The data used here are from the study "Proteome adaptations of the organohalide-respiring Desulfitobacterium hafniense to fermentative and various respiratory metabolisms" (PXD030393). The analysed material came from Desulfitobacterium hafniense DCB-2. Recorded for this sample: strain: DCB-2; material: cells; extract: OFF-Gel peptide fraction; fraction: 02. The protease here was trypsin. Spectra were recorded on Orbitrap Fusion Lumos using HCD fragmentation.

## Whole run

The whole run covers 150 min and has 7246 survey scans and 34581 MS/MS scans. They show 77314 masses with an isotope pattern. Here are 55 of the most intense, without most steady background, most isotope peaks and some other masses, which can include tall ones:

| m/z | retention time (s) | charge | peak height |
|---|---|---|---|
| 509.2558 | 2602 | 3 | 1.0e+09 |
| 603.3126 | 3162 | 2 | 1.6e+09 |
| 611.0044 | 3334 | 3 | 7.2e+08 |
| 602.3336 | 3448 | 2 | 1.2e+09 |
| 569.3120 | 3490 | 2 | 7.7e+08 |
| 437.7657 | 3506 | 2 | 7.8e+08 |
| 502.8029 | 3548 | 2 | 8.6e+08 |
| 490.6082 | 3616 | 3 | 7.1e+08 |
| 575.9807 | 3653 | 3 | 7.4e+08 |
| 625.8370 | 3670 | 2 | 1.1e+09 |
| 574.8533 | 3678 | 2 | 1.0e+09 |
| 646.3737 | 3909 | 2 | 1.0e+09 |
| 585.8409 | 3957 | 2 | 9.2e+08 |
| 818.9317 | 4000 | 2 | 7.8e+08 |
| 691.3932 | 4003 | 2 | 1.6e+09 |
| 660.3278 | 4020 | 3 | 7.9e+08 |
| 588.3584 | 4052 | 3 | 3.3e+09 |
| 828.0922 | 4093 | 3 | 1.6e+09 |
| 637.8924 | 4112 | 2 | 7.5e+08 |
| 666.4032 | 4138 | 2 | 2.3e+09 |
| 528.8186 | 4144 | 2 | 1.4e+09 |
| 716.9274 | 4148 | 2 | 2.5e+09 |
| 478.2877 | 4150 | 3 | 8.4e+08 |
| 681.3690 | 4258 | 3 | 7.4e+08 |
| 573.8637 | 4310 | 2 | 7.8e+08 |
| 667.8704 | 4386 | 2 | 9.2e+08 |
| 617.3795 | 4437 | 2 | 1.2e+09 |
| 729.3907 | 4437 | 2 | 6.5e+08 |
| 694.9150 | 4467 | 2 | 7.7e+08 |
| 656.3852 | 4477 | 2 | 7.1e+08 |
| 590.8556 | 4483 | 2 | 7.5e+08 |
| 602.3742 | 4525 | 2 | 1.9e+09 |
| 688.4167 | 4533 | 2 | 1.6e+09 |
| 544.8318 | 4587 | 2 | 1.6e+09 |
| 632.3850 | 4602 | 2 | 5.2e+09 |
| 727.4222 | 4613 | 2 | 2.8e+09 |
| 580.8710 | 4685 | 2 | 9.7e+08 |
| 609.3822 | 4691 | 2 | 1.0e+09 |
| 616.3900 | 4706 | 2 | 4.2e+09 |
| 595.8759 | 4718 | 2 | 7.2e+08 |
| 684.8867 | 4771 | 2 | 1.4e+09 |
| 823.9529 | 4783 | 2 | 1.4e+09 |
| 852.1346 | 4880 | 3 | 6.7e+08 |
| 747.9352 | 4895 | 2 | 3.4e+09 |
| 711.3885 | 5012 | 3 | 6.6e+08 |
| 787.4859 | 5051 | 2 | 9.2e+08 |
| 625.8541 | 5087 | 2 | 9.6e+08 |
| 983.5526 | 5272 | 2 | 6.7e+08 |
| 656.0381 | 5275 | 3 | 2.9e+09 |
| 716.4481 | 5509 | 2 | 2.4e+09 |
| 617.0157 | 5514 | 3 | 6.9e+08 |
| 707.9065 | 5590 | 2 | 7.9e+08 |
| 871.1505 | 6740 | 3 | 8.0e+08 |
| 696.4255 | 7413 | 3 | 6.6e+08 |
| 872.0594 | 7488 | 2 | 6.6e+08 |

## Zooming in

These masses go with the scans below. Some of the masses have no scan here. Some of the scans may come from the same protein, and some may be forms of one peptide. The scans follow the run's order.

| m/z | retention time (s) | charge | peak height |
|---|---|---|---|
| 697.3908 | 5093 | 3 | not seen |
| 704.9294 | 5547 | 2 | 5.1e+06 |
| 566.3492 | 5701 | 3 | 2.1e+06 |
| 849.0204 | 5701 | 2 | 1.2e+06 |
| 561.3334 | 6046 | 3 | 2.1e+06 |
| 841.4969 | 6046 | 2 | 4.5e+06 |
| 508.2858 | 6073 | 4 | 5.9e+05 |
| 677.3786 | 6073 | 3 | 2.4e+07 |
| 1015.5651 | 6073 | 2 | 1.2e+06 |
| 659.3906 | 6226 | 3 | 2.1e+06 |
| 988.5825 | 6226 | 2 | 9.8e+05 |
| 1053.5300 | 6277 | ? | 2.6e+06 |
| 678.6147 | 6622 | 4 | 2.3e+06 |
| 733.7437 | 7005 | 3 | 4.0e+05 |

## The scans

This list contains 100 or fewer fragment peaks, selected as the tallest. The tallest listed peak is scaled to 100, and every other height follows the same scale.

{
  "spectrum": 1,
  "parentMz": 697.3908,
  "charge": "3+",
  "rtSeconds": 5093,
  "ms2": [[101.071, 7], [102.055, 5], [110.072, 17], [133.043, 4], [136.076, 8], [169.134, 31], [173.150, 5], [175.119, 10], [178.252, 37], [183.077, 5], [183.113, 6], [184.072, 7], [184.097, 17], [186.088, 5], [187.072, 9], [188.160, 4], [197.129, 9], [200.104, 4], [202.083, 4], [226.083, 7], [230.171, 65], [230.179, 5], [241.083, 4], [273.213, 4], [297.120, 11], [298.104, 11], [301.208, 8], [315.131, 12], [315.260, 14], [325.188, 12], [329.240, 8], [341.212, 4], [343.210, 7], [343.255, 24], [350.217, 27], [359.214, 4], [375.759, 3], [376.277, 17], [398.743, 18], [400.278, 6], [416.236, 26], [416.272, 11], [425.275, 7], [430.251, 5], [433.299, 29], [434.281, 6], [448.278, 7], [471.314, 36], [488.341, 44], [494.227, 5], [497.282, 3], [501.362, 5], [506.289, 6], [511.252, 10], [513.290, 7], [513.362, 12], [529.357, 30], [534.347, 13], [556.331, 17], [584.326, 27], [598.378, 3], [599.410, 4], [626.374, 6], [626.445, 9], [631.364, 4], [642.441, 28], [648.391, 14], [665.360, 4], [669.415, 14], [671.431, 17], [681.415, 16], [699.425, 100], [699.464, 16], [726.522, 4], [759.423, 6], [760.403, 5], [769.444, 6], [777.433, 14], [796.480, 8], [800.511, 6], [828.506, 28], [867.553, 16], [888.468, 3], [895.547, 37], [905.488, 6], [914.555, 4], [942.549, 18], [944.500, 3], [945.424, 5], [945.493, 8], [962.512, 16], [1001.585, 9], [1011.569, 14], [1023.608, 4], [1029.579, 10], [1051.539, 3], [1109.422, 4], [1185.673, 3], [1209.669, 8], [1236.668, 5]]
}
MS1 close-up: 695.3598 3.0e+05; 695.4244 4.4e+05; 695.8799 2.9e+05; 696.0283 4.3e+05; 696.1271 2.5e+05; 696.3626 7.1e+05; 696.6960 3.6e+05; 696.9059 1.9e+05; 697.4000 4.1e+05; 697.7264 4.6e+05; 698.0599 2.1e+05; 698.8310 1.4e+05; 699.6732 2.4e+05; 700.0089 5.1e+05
Matches:
- (tmt)-VSLLGENSVGQENTGK(tmt) (confidence 99%)
Assigned peaks: y(1) (376.277), y(2) (433.299), y(3) (534.347), y(4) (648.391), y(5) (777.433), y(6) (905.488), y(7) (962.512), b(1) (329.240), b(2) (416.272), b(3) (529.357), b(4) (642.441), b(5) (699.464), b(6) (828.506), b(7) (942.549), b(8) (1029.579), b(10) (1185.673), y(4)-NH3 (631.364), y(5)-H2O (759.423), y(5)-NH3 (760.403), y(6)-NH3 (888.468), y(7)-H2O (944.500), y(7)-NH3 (945.493), b(8)-H2O (1011.569), a(3) (501.362), a(6) (800.511), a(7) (914.555), a(8) (1001.585), int(GQE-H2O) (297.120), int(GQE) (315.131), imm(Q) (101.071), imm(E) (102.055), intact tag (230.171)

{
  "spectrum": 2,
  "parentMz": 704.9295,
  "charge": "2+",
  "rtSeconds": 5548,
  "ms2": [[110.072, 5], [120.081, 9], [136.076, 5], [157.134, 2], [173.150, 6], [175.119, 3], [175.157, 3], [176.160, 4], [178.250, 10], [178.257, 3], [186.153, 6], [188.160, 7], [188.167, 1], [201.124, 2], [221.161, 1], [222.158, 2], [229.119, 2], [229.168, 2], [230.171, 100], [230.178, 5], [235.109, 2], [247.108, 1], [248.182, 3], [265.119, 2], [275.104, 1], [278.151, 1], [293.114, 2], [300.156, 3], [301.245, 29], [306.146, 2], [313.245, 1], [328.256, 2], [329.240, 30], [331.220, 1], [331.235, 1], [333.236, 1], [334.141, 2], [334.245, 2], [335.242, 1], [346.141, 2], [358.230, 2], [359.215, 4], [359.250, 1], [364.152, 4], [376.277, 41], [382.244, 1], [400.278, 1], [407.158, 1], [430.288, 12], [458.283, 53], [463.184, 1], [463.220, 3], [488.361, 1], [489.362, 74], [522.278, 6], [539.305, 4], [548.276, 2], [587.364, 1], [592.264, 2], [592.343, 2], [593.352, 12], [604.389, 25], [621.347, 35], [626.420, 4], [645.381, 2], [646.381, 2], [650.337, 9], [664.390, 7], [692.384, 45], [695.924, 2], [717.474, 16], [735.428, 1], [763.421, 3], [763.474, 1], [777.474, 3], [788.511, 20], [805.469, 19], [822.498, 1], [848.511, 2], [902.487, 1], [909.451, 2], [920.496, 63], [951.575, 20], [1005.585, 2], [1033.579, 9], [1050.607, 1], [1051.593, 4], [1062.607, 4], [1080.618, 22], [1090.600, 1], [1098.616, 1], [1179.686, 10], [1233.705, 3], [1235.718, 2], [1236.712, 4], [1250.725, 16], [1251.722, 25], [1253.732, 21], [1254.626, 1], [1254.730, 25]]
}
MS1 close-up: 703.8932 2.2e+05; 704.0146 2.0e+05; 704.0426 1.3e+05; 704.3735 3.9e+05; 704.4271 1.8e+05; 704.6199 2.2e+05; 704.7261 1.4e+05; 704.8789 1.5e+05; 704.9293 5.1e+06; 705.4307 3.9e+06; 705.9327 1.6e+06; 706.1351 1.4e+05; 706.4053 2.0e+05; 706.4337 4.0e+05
Matches:
- (tmt)-VEYAIDLK(tmt) (confidence 99%)
Assigned peaks: y(1) (376.277), y(2) (489.362), y(3) (604.389), y(4) (717.474), y(5) (788.511), y(6) (951.575), y(7) (1080.618), b(1) (329.240), b(2) (458.283), b(3) (621.347), b(4) (692.384), b(5) (805.469), b(6) (920.496), b(7) (1033.579), y(1)-NH3 (359.250), y(3)-NH3 (587.364), y(7)-H2O (1062.607), b(6)-H2O (902.487), a(1) (301.245), a(2) (430.288), a(3) (593.352), a(4) (664.390), a(5) (777.474), a(7) (1005.585), p-H2O²⁺ (695.924), int(ID-CO) (201.124), int(ID) (229.119), int(YA) (235.109), int(EY-CO) (265.119), int(EY-H2O) (275.104), int(EY) (293.114), int(AID) (300.156), int(EYA-H2O) (346.141), int(EYA) (364.152), int(YAID) (463.220), imm(Y) (136.076), intact tag (230.171)

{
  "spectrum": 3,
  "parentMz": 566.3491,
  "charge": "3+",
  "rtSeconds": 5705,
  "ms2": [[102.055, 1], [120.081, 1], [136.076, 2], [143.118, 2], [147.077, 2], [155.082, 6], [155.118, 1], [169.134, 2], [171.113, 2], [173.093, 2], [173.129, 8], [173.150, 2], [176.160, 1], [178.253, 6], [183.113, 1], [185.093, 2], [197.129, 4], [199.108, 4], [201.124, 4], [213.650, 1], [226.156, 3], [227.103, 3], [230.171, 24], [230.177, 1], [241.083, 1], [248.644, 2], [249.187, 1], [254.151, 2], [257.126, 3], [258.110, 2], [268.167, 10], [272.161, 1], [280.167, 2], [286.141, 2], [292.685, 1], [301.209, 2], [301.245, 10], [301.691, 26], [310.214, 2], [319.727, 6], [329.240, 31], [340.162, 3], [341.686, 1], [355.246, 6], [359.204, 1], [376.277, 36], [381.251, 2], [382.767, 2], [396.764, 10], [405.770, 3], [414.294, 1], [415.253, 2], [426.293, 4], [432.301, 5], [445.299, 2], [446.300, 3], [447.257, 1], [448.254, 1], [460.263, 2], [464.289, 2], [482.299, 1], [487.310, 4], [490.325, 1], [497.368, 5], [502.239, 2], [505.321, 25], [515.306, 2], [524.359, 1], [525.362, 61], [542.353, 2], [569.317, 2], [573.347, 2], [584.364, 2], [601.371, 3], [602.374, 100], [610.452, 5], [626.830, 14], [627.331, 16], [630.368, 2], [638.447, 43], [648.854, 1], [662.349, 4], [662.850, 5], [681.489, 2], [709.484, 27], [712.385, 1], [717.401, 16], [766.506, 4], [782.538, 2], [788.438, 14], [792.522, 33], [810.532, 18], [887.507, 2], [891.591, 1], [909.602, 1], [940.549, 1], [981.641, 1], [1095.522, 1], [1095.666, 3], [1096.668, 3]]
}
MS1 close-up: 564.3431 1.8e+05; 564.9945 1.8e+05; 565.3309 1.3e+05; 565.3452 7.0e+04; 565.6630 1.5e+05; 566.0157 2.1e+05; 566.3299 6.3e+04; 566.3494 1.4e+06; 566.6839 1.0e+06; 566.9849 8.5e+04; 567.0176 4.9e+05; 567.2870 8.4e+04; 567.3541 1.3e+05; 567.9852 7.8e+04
Matches:
- (tmt)-VPVIATVADPEK(tmt) (confidence 99%)
Assigned peaks: y(1) (376.277), y(2) (505.321), y(3) (602.374), y(3)²⁺ (301.691), y(4) (717.401), y(4)²⁺ (359.204), y(5) (788.438), y(6) (887.507), b(1) (329.240), b(2) (426.293), b(3) (525.362), b(4) (638.447), b(5) (709.484), b(6) (810.532), b(7) (909.602), b(9) (1095.666), y(2)-H2O (487.310), y(3)-H2O (584.364), y(3)-H2O²⁺ (292.685), b(6)-H2O (792.522), b(7)-H2O (891.591), a(1) (301.245), a(3) (497.368), a(4) (610.452), a(5) (681.489), a(6) (782.538), int(VA-CO) (143.118), int(AT-H2O) (155.082), int(PV-CO) (169.134), int(VA) (171.113), int(AT) (173.093), int(TV-CO) (173.129), int(TV-H2O) (183.113), int(PV) (197.129), int(PE-CO) (199.108), int(TV) (201.124), int(PE) (227.103), int(ATV-H2O) (254.151), int(ATV) (272.161), int(VAD) (286.141), int(PVI) (310.214), int(PVIA) (381.251), int(PVIAT) (482.299), imm(E) (102.055), intact tag (230.171), b(9) isotope (1096.668)

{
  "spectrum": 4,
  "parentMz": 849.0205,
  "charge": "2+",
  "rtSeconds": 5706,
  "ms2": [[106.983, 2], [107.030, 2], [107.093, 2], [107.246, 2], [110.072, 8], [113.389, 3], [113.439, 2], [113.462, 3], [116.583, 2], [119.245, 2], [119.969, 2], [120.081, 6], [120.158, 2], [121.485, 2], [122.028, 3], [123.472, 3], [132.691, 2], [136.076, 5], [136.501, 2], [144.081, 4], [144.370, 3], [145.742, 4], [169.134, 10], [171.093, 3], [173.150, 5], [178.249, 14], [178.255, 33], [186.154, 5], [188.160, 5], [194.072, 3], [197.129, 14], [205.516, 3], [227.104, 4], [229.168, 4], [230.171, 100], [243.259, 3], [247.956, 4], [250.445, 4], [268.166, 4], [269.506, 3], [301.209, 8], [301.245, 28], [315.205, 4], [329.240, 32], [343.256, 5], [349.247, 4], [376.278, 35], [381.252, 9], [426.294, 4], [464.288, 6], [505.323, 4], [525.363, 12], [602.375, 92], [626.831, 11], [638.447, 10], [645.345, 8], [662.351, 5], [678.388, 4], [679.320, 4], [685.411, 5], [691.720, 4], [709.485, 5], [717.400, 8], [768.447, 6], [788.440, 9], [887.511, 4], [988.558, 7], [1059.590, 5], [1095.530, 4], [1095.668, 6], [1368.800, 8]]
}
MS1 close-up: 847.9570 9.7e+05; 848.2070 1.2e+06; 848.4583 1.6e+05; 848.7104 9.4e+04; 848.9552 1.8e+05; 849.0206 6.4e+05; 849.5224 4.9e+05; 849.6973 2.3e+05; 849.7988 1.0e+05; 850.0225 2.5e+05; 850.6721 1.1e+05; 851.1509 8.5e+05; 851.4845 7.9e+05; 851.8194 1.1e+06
The same neutral mass as scan 3, in a different charge state and at about the same time. Recurring here: scan 3's b(5), b(9), y(1), y(2), y(3), y(4), y(5) and y(6).
Matches:
- (tmt)-VPVIATVADPEK(tmt) (confidence 99%)
Assigned peaks: y(1) (376.278), y(2) (505.323), y(3) (602.375), y(4) (717.400), y(5) (788.440), y(6) (887.511), y(7) (988.558), y(8) (1059.590), y(11) (1368.800), b(1) (329.240), b(2) (426.294), b(3) (525.363), b(4) (638.447), b(5) (709.485), b(9) (1095.668), a(1) (301.245), int(PV-CO) (169.134), int(PV) (197.129), int(PE) (227.104), int(PVIA) (381.252), intact tag (230.171)

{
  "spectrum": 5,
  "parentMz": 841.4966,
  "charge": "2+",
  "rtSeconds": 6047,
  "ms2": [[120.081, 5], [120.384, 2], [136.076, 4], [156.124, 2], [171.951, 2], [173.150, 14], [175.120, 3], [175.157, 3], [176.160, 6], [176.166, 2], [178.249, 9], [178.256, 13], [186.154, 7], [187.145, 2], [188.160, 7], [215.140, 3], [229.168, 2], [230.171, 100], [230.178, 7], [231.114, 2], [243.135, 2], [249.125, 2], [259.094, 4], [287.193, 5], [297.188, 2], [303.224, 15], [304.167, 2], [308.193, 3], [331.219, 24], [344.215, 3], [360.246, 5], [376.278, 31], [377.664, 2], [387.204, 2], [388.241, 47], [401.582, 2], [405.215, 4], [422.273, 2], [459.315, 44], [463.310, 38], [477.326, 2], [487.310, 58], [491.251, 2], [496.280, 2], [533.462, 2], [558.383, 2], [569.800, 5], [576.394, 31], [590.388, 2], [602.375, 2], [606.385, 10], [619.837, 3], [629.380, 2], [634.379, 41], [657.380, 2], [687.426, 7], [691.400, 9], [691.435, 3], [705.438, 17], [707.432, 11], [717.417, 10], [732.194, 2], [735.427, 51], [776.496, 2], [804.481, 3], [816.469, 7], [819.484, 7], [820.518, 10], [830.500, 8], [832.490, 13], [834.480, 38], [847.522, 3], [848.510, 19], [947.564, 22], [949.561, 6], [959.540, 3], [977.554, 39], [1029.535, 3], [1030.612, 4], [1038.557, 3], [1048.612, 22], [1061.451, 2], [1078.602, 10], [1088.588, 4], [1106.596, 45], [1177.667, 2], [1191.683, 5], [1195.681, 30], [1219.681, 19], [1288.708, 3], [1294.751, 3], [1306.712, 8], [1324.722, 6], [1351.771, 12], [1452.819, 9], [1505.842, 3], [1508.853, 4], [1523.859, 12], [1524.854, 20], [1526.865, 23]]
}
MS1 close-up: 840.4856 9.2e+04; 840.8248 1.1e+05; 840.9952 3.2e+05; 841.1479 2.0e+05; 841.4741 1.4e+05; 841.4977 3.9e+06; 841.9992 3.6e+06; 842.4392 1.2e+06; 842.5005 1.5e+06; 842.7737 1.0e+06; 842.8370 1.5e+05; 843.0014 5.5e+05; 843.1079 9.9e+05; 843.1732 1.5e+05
Matches:
- (tmt)-TGVFTIEELSK(tmt) (confidence 99%)
Assigned peaks: y(1) (376.278), y(2) (463.310), y(3) (576.394), y(4) (705.438), y(5) (834.480), y(6) (947.564), y(7) (1048.612), y(8) (1195.681), y(9) (1294.751), y(10) (1351.771), b(1) (331.219), b(2) (388.241), b(3) (487.310), b(4) (634.379), b(5) (735.427), b(6) (848.510), b(7) (977.554), b(8) (1106.596), b(9) (1219.681), b(10) (1306.712), y(3)-H2O (558.383), y(4)-H2O (687.426), y(5)-H2O (816.469), y(8)-H2O (1177.667), b(5)-H2O (717.417), b(6)-H2O (830.500), b(7)-H2O (959.540), b(8)-H2O (1088.588), b(10)-H2O (1288.708), a(1) (303.224), a(2) (360.246), a(3) (459.315), a(4) (606.385), a(5) (707.432), a(6) (820.518), a(7) (949.561), a(8) (1078.602), a(9) (1191.683), p-H2O²⁺ (832.490), int(TI-CO) (187.145), int(TI) (215.140), int(FT-H2O) (231.114), int(IE) (243.135), int(FT) (249.125), int(EE) (259.094), int(GVF) (304.167), int(GVFT) (405.215), int(FTIE) (491.251), imm(F) (120.081), intact tag (230.171)

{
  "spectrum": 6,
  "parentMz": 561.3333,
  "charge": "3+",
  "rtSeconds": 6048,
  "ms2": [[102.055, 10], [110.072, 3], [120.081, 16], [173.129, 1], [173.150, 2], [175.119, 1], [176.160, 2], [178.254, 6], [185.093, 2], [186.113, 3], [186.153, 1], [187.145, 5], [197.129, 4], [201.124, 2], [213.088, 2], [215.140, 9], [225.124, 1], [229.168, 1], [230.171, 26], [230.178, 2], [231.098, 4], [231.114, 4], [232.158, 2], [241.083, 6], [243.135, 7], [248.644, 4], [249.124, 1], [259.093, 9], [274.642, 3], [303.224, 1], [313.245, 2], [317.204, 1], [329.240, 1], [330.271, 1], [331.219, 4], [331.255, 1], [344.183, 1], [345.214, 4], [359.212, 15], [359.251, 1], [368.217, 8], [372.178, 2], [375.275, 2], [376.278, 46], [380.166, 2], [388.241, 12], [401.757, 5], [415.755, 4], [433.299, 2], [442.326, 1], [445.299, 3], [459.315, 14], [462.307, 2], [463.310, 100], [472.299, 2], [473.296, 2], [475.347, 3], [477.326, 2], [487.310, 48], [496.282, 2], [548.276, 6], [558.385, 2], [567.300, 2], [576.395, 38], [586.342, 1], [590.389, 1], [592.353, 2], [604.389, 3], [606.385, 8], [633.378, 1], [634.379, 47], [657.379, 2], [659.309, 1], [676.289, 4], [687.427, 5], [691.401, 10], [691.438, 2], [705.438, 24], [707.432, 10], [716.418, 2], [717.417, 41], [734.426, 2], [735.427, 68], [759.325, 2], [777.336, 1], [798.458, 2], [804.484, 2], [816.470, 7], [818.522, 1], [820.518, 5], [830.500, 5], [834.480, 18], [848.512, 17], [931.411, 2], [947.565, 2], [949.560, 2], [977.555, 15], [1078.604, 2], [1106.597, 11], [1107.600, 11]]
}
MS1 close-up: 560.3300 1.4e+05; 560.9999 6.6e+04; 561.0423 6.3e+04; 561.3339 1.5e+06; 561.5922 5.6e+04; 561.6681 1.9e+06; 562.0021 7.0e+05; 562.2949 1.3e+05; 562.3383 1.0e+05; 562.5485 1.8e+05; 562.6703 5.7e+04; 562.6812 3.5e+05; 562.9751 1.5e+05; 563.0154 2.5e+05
The same neutral mass as scan 5, at another charge and at about the same time. The peaks in common include scan 5's b(7), b(8), y(1), y(2), y(3), y(4), y(5) and y(6).
Matches:
- (tmt)-TGVFTIEELSK(tmt) (confidence 99%)
Assigned peaks: y(1) (376.278), y(2) (463.310), y(2)²⁺ (232.158), y(3) (576.395), y(4) (705.438), y(5) (834.480), y(6) (947.565), b(1) (331.219), b(2) (388.241), b(3) (487.310), b(4) (634.379), b(5) (735.427), b(6) (848.512), b(7) (977.555), b(8) (1106.597), y(1)-NH3 (359.251), y(2)-H2O (445.299), y(3)-H2O (558.385), y(4)-H2O (687.427), y(5)-H2O (816.470), b(5)-H2O (717.417), b(6)-H2O (830.500), a(1) (303.224), a(3) (459.315), a(4) (606.385), a(5) (707.432), a(6) (820.518), a(7) (949.560), a(8) (1078.604), int(LS-CO) (173.129), int(TI-CO) (187.145), int(TI-H2O) (197.129), int(LS) (201.124), int(TI) (215.140), int(IE-H2O) (225.124), int(EE-CO) (231.098), int(FT-H2O) (231.114), int(EE-H2O) (241.083), int(IE) (243.135), int(FT) (249.124), int(EE) (259.093), int(TIE) (344.183), int(IEE) (372.178), imm(E) (102.055), imm(F) (120.081), intact tag (230.171), b(8) isotope (1107.600)

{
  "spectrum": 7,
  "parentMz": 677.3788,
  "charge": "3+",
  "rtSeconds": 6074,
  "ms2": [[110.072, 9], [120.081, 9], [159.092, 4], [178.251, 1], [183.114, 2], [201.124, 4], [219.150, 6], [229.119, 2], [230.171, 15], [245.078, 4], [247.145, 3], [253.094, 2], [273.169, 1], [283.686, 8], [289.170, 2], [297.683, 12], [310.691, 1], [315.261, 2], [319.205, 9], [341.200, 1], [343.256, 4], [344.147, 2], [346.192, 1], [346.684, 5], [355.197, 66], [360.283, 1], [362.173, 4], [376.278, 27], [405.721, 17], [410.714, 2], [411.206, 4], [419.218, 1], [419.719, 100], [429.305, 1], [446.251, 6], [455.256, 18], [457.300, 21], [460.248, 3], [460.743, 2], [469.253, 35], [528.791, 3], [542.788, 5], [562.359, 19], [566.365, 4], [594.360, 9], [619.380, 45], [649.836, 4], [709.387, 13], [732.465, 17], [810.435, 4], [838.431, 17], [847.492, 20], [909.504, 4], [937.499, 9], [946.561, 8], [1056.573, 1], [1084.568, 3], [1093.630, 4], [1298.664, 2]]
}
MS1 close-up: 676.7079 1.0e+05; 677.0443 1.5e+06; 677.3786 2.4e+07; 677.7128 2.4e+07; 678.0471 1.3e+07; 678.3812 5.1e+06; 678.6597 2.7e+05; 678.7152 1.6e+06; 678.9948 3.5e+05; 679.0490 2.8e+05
Matches:
- (tmt)-INHDEVFVDLGWK(tmt) (confidence 99%)
Assigned peaks: y(1) (376.278), y(2) (562.359), y(3) (619.380), y(4) (732.465), y(5) (847.492), y(6) (946.561), y(7) (1093.630), b(1) (343.256), b(2) (457.300), b(3) (594.360), b(3)²⁺ (297.683), b(4) (709.387), b(4)²⁺ (355.197), b(5) (838.431), b(5)²⁺ (419.719), b(6) (937.499), b(6)²⁺ (469.253), b(7) (1084.568), b(7)²⁺ (542.788), b(9) (1298.664), b(9)²⁺ (649.836), y(2)-NH3²⁺ (273.169), b(3)-NH3²⁺ (289.170), b(4)-H2O²⁺ (346.192), b(4)-NH3²⁺ (346.684), b(5)-H2O²⁺ (410.714), b(5)-NH3²⁺ (411.206), b(6)-H2O²⁺ (460.248), b(6)-NH3²⁺ (460.743), a(1) (315.261), a(2) (429.305), a(3) (566.365), a(5) (810.435), a(6) (909.504), a(7) (1056.573), int(EV-CO) (201.124), int(VF-CO) (219.150), int(EV) (229.119), int(DE) (245.078), int(VF) (247.145), int(HD) (253.094), int(DEV) (344.147), int(FVD) (362.173), imm(H) (110.072), imm(F) (120.081), imm(W) (159.092), intact tag (230.171)

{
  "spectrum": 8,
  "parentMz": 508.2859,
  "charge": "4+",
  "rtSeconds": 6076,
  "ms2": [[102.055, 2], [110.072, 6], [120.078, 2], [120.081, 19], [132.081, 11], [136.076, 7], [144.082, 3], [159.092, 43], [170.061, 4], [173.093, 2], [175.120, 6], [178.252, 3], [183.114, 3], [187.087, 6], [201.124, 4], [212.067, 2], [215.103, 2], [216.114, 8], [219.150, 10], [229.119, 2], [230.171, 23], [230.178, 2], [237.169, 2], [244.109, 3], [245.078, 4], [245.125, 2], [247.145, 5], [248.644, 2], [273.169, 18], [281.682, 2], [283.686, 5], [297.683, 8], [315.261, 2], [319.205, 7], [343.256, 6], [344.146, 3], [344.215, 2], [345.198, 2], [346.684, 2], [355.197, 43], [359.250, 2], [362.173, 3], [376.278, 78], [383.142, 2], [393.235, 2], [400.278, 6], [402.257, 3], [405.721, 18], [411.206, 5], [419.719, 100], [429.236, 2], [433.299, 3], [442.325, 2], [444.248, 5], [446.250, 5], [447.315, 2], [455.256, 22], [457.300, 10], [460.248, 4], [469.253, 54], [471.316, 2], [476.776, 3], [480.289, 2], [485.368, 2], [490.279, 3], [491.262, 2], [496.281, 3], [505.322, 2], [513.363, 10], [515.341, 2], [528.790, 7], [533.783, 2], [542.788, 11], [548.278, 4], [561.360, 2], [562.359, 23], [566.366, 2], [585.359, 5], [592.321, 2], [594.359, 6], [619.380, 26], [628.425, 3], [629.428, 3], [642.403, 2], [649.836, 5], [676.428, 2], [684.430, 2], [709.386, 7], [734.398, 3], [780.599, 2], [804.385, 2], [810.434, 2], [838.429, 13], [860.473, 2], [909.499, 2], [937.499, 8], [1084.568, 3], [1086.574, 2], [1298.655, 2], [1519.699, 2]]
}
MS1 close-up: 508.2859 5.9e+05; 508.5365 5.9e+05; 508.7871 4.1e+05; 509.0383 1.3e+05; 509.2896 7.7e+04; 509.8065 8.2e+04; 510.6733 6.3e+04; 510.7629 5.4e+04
Same neutral mass as scan 7, at another charge and at about the same time. Recurring here: scan 7's b(6)²⁺, b(7), b(7)²⁺, b(9), b(9)²⁺, y(1), y(2) and y(3).
Matches:
- (tmt)-INHDEVFVDLGWK(tmt) (confidence 99%)
Assigned peaks: y(1) (376.278), y(2) (562.359), y(2)²⁺ (281.682), y(3) (619.380), b(1) (343.256), b(2) (457.300), b(3) (594.359), b(3)²⁺ (297.683), b(4) (709.386), b(4)²⁺ (355.197), b(5) (838.429), b(5)²⁺ (419.719), b(6) (937.499), b(6)²⁺ (469.253), b(7) (1084.568), b(7)²⁺ (542.788), b(8)²⁺ (592.321), b(9) (1298.655), b(9)²⁺ (649.836), y(1)-NH3 (359.250), y(2)-NH3²⁺ (273.169), b(4)-NH3²⁺ (346.684), b(5)-NH3²⁺ (411.206), b(6)-H2O²⁺ (460.248), b(7)-H2O²⁺ (533.783), a(1) (315.261), a(3) (566.366), a(5) (810.434), a(6) (909.499), int(EV-CO) (201.124), int(VD) (215.103), int(GW-CO) (216.114), int(VF-CO) (219.150), int(EV) (229.119), int(GW) (244.109), int(DE) (245.078), int(VF) (247.145), int(DEV) (344.146), int(FVD) (362.173), imm(E) (102.055), imm(H) (110.072), imm(F) (120.081), imm(W) (159.092), intact tag (230.171)

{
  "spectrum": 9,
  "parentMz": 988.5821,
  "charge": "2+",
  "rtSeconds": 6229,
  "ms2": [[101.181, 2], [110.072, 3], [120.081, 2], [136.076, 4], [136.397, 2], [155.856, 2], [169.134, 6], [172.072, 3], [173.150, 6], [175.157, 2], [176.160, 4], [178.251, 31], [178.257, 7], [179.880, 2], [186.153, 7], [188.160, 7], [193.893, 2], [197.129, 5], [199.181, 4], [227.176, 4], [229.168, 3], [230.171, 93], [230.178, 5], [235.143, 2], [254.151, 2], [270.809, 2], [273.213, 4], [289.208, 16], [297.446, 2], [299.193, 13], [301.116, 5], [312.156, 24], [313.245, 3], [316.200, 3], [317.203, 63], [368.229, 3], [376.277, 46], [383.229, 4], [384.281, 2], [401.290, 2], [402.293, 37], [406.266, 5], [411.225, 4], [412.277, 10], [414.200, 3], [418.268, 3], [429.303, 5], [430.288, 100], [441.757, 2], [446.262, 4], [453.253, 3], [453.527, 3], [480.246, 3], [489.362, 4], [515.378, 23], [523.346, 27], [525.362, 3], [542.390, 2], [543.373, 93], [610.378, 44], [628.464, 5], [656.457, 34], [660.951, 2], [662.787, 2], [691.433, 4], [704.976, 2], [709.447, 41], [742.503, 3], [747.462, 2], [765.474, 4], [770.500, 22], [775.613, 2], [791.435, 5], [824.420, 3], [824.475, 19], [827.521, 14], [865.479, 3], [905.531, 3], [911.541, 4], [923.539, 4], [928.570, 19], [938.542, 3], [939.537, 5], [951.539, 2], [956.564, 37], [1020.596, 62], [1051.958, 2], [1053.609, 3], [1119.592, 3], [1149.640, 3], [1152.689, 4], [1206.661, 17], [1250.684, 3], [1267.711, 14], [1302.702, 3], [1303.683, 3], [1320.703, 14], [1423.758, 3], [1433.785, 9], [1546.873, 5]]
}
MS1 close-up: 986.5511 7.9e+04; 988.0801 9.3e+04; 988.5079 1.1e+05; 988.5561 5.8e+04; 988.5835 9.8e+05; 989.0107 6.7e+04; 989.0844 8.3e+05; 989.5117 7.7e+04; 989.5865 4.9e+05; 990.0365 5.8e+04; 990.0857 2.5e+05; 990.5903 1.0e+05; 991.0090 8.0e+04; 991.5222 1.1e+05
Matches:
- (tmt)-SIIINGEPVDVSFK(tmt) (confidence 99%)
Assigned peaks: y(1) (376.277), y(2) (523.346), y(3) (610.378), y(4) (709.447), y(5) (824.475), y(6) (923.539), y(7) (1020.596), y(8) (1149.640), y(9) (1206.661), y(10) (1320.703), y(11) (1433.785), y(12) (1546.873), b(1) (317.203), b(2) (430.288), b(3) (543.373), b(4) (656.457), b(5) (770.500), b(6) (827.521), b(7) (956.564), b(8) (1053.609), b(9) (1152.689), b(10) (1267.711), y(4)-H2O (691.433), y(6)-H2O (905.531), y(10)-H2O (1302.702), y(10)-NH3 (1303.683), b(2)-H2O (412.277), b(3)-H2O (525.362), b(7)-NH3 (939.537), b(10)-NH3 (1250.684), a(1) (289.208), a(2) (402.293), a(3) (515.378), a(4) (628.464), a(5) (742.503), a(7) (928.570), int(PV-CO) (169.134), int(NG) (172.072), int(PV) (197.129), int(II-CO) (199.181), int(II) (227.176), int(NGE) (301.116), int(PVD) (312.156), int(PVDV) (411.225), int(INGE) (414.200), imm(F) (120.081), intact tag (230.171)

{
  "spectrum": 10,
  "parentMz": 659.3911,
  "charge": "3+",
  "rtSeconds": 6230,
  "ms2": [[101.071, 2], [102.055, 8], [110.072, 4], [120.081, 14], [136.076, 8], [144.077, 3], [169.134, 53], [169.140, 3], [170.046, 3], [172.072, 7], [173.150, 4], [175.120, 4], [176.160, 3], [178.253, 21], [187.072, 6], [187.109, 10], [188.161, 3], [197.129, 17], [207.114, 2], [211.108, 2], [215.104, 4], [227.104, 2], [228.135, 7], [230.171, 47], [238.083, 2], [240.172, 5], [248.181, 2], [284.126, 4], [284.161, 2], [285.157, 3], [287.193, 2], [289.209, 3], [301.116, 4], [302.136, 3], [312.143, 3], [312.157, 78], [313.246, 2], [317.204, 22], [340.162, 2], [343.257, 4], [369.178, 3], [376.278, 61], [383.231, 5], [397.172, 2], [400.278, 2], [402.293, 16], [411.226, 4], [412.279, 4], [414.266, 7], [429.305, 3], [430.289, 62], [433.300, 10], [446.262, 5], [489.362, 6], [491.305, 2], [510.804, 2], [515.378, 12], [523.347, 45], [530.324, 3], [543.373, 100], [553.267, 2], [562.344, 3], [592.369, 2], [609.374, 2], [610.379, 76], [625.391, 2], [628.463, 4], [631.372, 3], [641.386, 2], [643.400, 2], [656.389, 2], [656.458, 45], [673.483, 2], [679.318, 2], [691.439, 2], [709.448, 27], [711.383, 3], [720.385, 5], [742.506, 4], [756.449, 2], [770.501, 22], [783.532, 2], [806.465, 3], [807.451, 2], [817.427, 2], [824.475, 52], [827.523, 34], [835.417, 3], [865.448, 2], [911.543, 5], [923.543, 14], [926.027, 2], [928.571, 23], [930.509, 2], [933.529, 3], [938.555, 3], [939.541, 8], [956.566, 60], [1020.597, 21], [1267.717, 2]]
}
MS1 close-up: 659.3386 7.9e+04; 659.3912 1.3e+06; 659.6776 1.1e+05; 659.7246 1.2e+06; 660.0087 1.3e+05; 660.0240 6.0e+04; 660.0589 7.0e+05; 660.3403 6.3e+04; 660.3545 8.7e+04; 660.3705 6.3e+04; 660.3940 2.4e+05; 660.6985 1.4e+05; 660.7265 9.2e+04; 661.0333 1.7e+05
The same neutral mass as scan 9, at another charge and at about the same time. The peaks in common include scan 9's b(10), y(1), y(2), y(3), y(4), y(5), y(6) and y(7).
Matches:
- (tmt)-SIIINGEPVDVSFK(tmt) (confidence 99%)
Assigned peaks: y(1) (376.278), y(2) (523.347), y(3) (610.379), y(4) (709.448), y(5) (824.475), y(6) (923.543), y(7) (1020.597), y(7)²⁺ (510.804), b(1) (317.204), b(2) (430.289), b(3) (543.373), b(4) (656.458), b(5) (770.501), b(6) (827.523), b(7) (956.566), b(10) (1267.717), y(3)-H2O (592.369), y(4)-H2O (691.439), y(5)-H2O (806.465), y(5)-NH3 (807.451), b(2)-H2O (412.279), b(7)-H2O (938.555), b(7)-NH3 (939.541), a(1) (289.209), a(2) (402.293), a(3) (515.378), a(4) (628.463), a(5) (742.506), a(7) (928.571), int(NG-CO) (144.077), int(PV-CO) (169.134), int(NG) (172.072), int(GE) (187.072), int(VS) (187.109), int(PV) (197.129), int(VD) (215.104), int(EP) (227.104), int(IN) (228.135), int(GEP) (284.126), int(ING) (285.157), int(NGE) (301.116), int(DVS) (302.136), int(PVD) (312.157), int(PVDV) (411.226), imm(E) (102.055), imm(F) (120.081), intact tag (230.171)

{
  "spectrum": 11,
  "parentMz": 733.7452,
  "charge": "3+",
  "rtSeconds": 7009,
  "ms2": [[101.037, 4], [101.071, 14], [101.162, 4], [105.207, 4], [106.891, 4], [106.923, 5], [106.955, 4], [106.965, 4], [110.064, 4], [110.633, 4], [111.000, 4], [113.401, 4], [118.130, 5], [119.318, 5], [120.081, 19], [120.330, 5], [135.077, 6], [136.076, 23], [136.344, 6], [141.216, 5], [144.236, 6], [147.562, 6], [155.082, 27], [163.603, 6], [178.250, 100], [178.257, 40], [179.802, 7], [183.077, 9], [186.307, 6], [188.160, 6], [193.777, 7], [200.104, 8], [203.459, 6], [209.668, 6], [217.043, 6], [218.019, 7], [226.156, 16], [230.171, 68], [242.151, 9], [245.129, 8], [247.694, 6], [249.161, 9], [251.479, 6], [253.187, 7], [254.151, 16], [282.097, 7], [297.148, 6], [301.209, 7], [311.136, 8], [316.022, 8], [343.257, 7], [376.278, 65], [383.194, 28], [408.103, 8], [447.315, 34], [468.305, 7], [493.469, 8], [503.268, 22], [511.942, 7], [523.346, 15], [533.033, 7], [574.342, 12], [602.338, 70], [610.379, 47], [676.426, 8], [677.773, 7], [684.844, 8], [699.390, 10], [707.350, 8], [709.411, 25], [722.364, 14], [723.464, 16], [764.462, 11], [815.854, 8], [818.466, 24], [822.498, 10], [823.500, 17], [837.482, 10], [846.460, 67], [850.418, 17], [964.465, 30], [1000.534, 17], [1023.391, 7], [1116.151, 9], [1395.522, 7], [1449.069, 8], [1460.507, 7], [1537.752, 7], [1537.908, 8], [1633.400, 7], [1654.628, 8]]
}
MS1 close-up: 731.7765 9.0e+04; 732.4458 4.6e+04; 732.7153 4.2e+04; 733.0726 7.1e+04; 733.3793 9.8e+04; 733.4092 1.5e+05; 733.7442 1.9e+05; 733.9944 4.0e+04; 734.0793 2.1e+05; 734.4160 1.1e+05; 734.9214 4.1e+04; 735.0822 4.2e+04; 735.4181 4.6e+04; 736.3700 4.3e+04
Matches:
- (tmt)-EGSVPFPGVEFTLYAK(tmt) (confidence 99%)
Assigned peaks: y(1) (376.278), y(2) (447.315), y(3) (610.379), y(4) (723.464), b(3) (503.268), b(4) (602.338), b(5) (699.390), b(6) (846.460), b(8) (1000.534), a(4) (574.342), a(6) (818.466), int(PGV) (254.151), int(PGVE) (383.194), imm(F) (120.081), imm(Y) (136.076), intact tag (230.171)

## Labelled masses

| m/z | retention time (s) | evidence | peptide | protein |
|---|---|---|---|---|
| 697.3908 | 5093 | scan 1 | (tmt)-VSLLGENSVGQENTGK(tmt) | LPXTG-motif cell wall anchor domain protein (B8FUN8) |
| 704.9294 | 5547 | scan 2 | (tmt)-VEYAIDLK(tmt) | LPXTG-motif cell wall anchor domain protein (B8FUN8) |
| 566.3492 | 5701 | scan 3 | (tmt)-VPVIATVADPEK(tmt) | LPXTG-motif cell wall anchor domain protein (B8FUN8) |
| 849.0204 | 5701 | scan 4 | (tmt)-VPVIATVADPEK(tmt) | LPXTG-motif cell wall anchor domain protein (B8FUN8) |
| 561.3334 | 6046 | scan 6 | (tmt)-TGVFTIEELSK(tmt) | LPXTG-motif cell wall anchor domain protein (B8FUN8) |
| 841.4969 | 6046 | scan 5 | (tmt)-TGVFTIEELSK(tmt) | LPXTG-motif cell wall anchor domain protein (B8FUN8) |
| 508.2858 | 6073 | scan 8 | (tmt)-INHDEVFVDLGWK(tmt) | ispH |
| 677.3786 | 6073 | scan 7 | (tmt)-INHDEVFVDLGWK(tmt) | ispH |
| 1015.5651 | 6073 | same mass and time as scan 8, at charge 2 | (tmt)-INHDEVFVDLGWK(tmt) | ispH |
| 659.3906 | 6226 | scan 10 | (tmt)-SIIINGEPVDVSFK(tmt) | LPXTG-motif cell wall anchor domain protein (B8FUN8) |
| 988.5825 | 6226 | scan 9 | (tmt)-SIIINGEPVDVSFK(tmt) | LPXTG-motif cell wall anchor domain protein (B8FUN8) |
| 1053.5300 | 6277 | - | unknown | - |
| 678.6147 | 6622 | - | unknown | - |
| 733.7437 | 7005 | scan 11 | (tmt)-EGSVPFPGVEFTLYAK(tmt) | LPXTG-motif cell wall anchor domain protein (B8FUN8) |

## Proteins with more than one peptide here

- Scans 1, 2, 3, 4, 5, 6, 9, 10 and 11: 6 peptides of LPXTG-motif cell wall anchor domain protein (Dhaf_4303, B8FUN8). These scans cover residues 1134-1149, 1175-1190, 1563-1570, 1651-1662, 1741-1754 and 1822-1832 of its 2122 residues.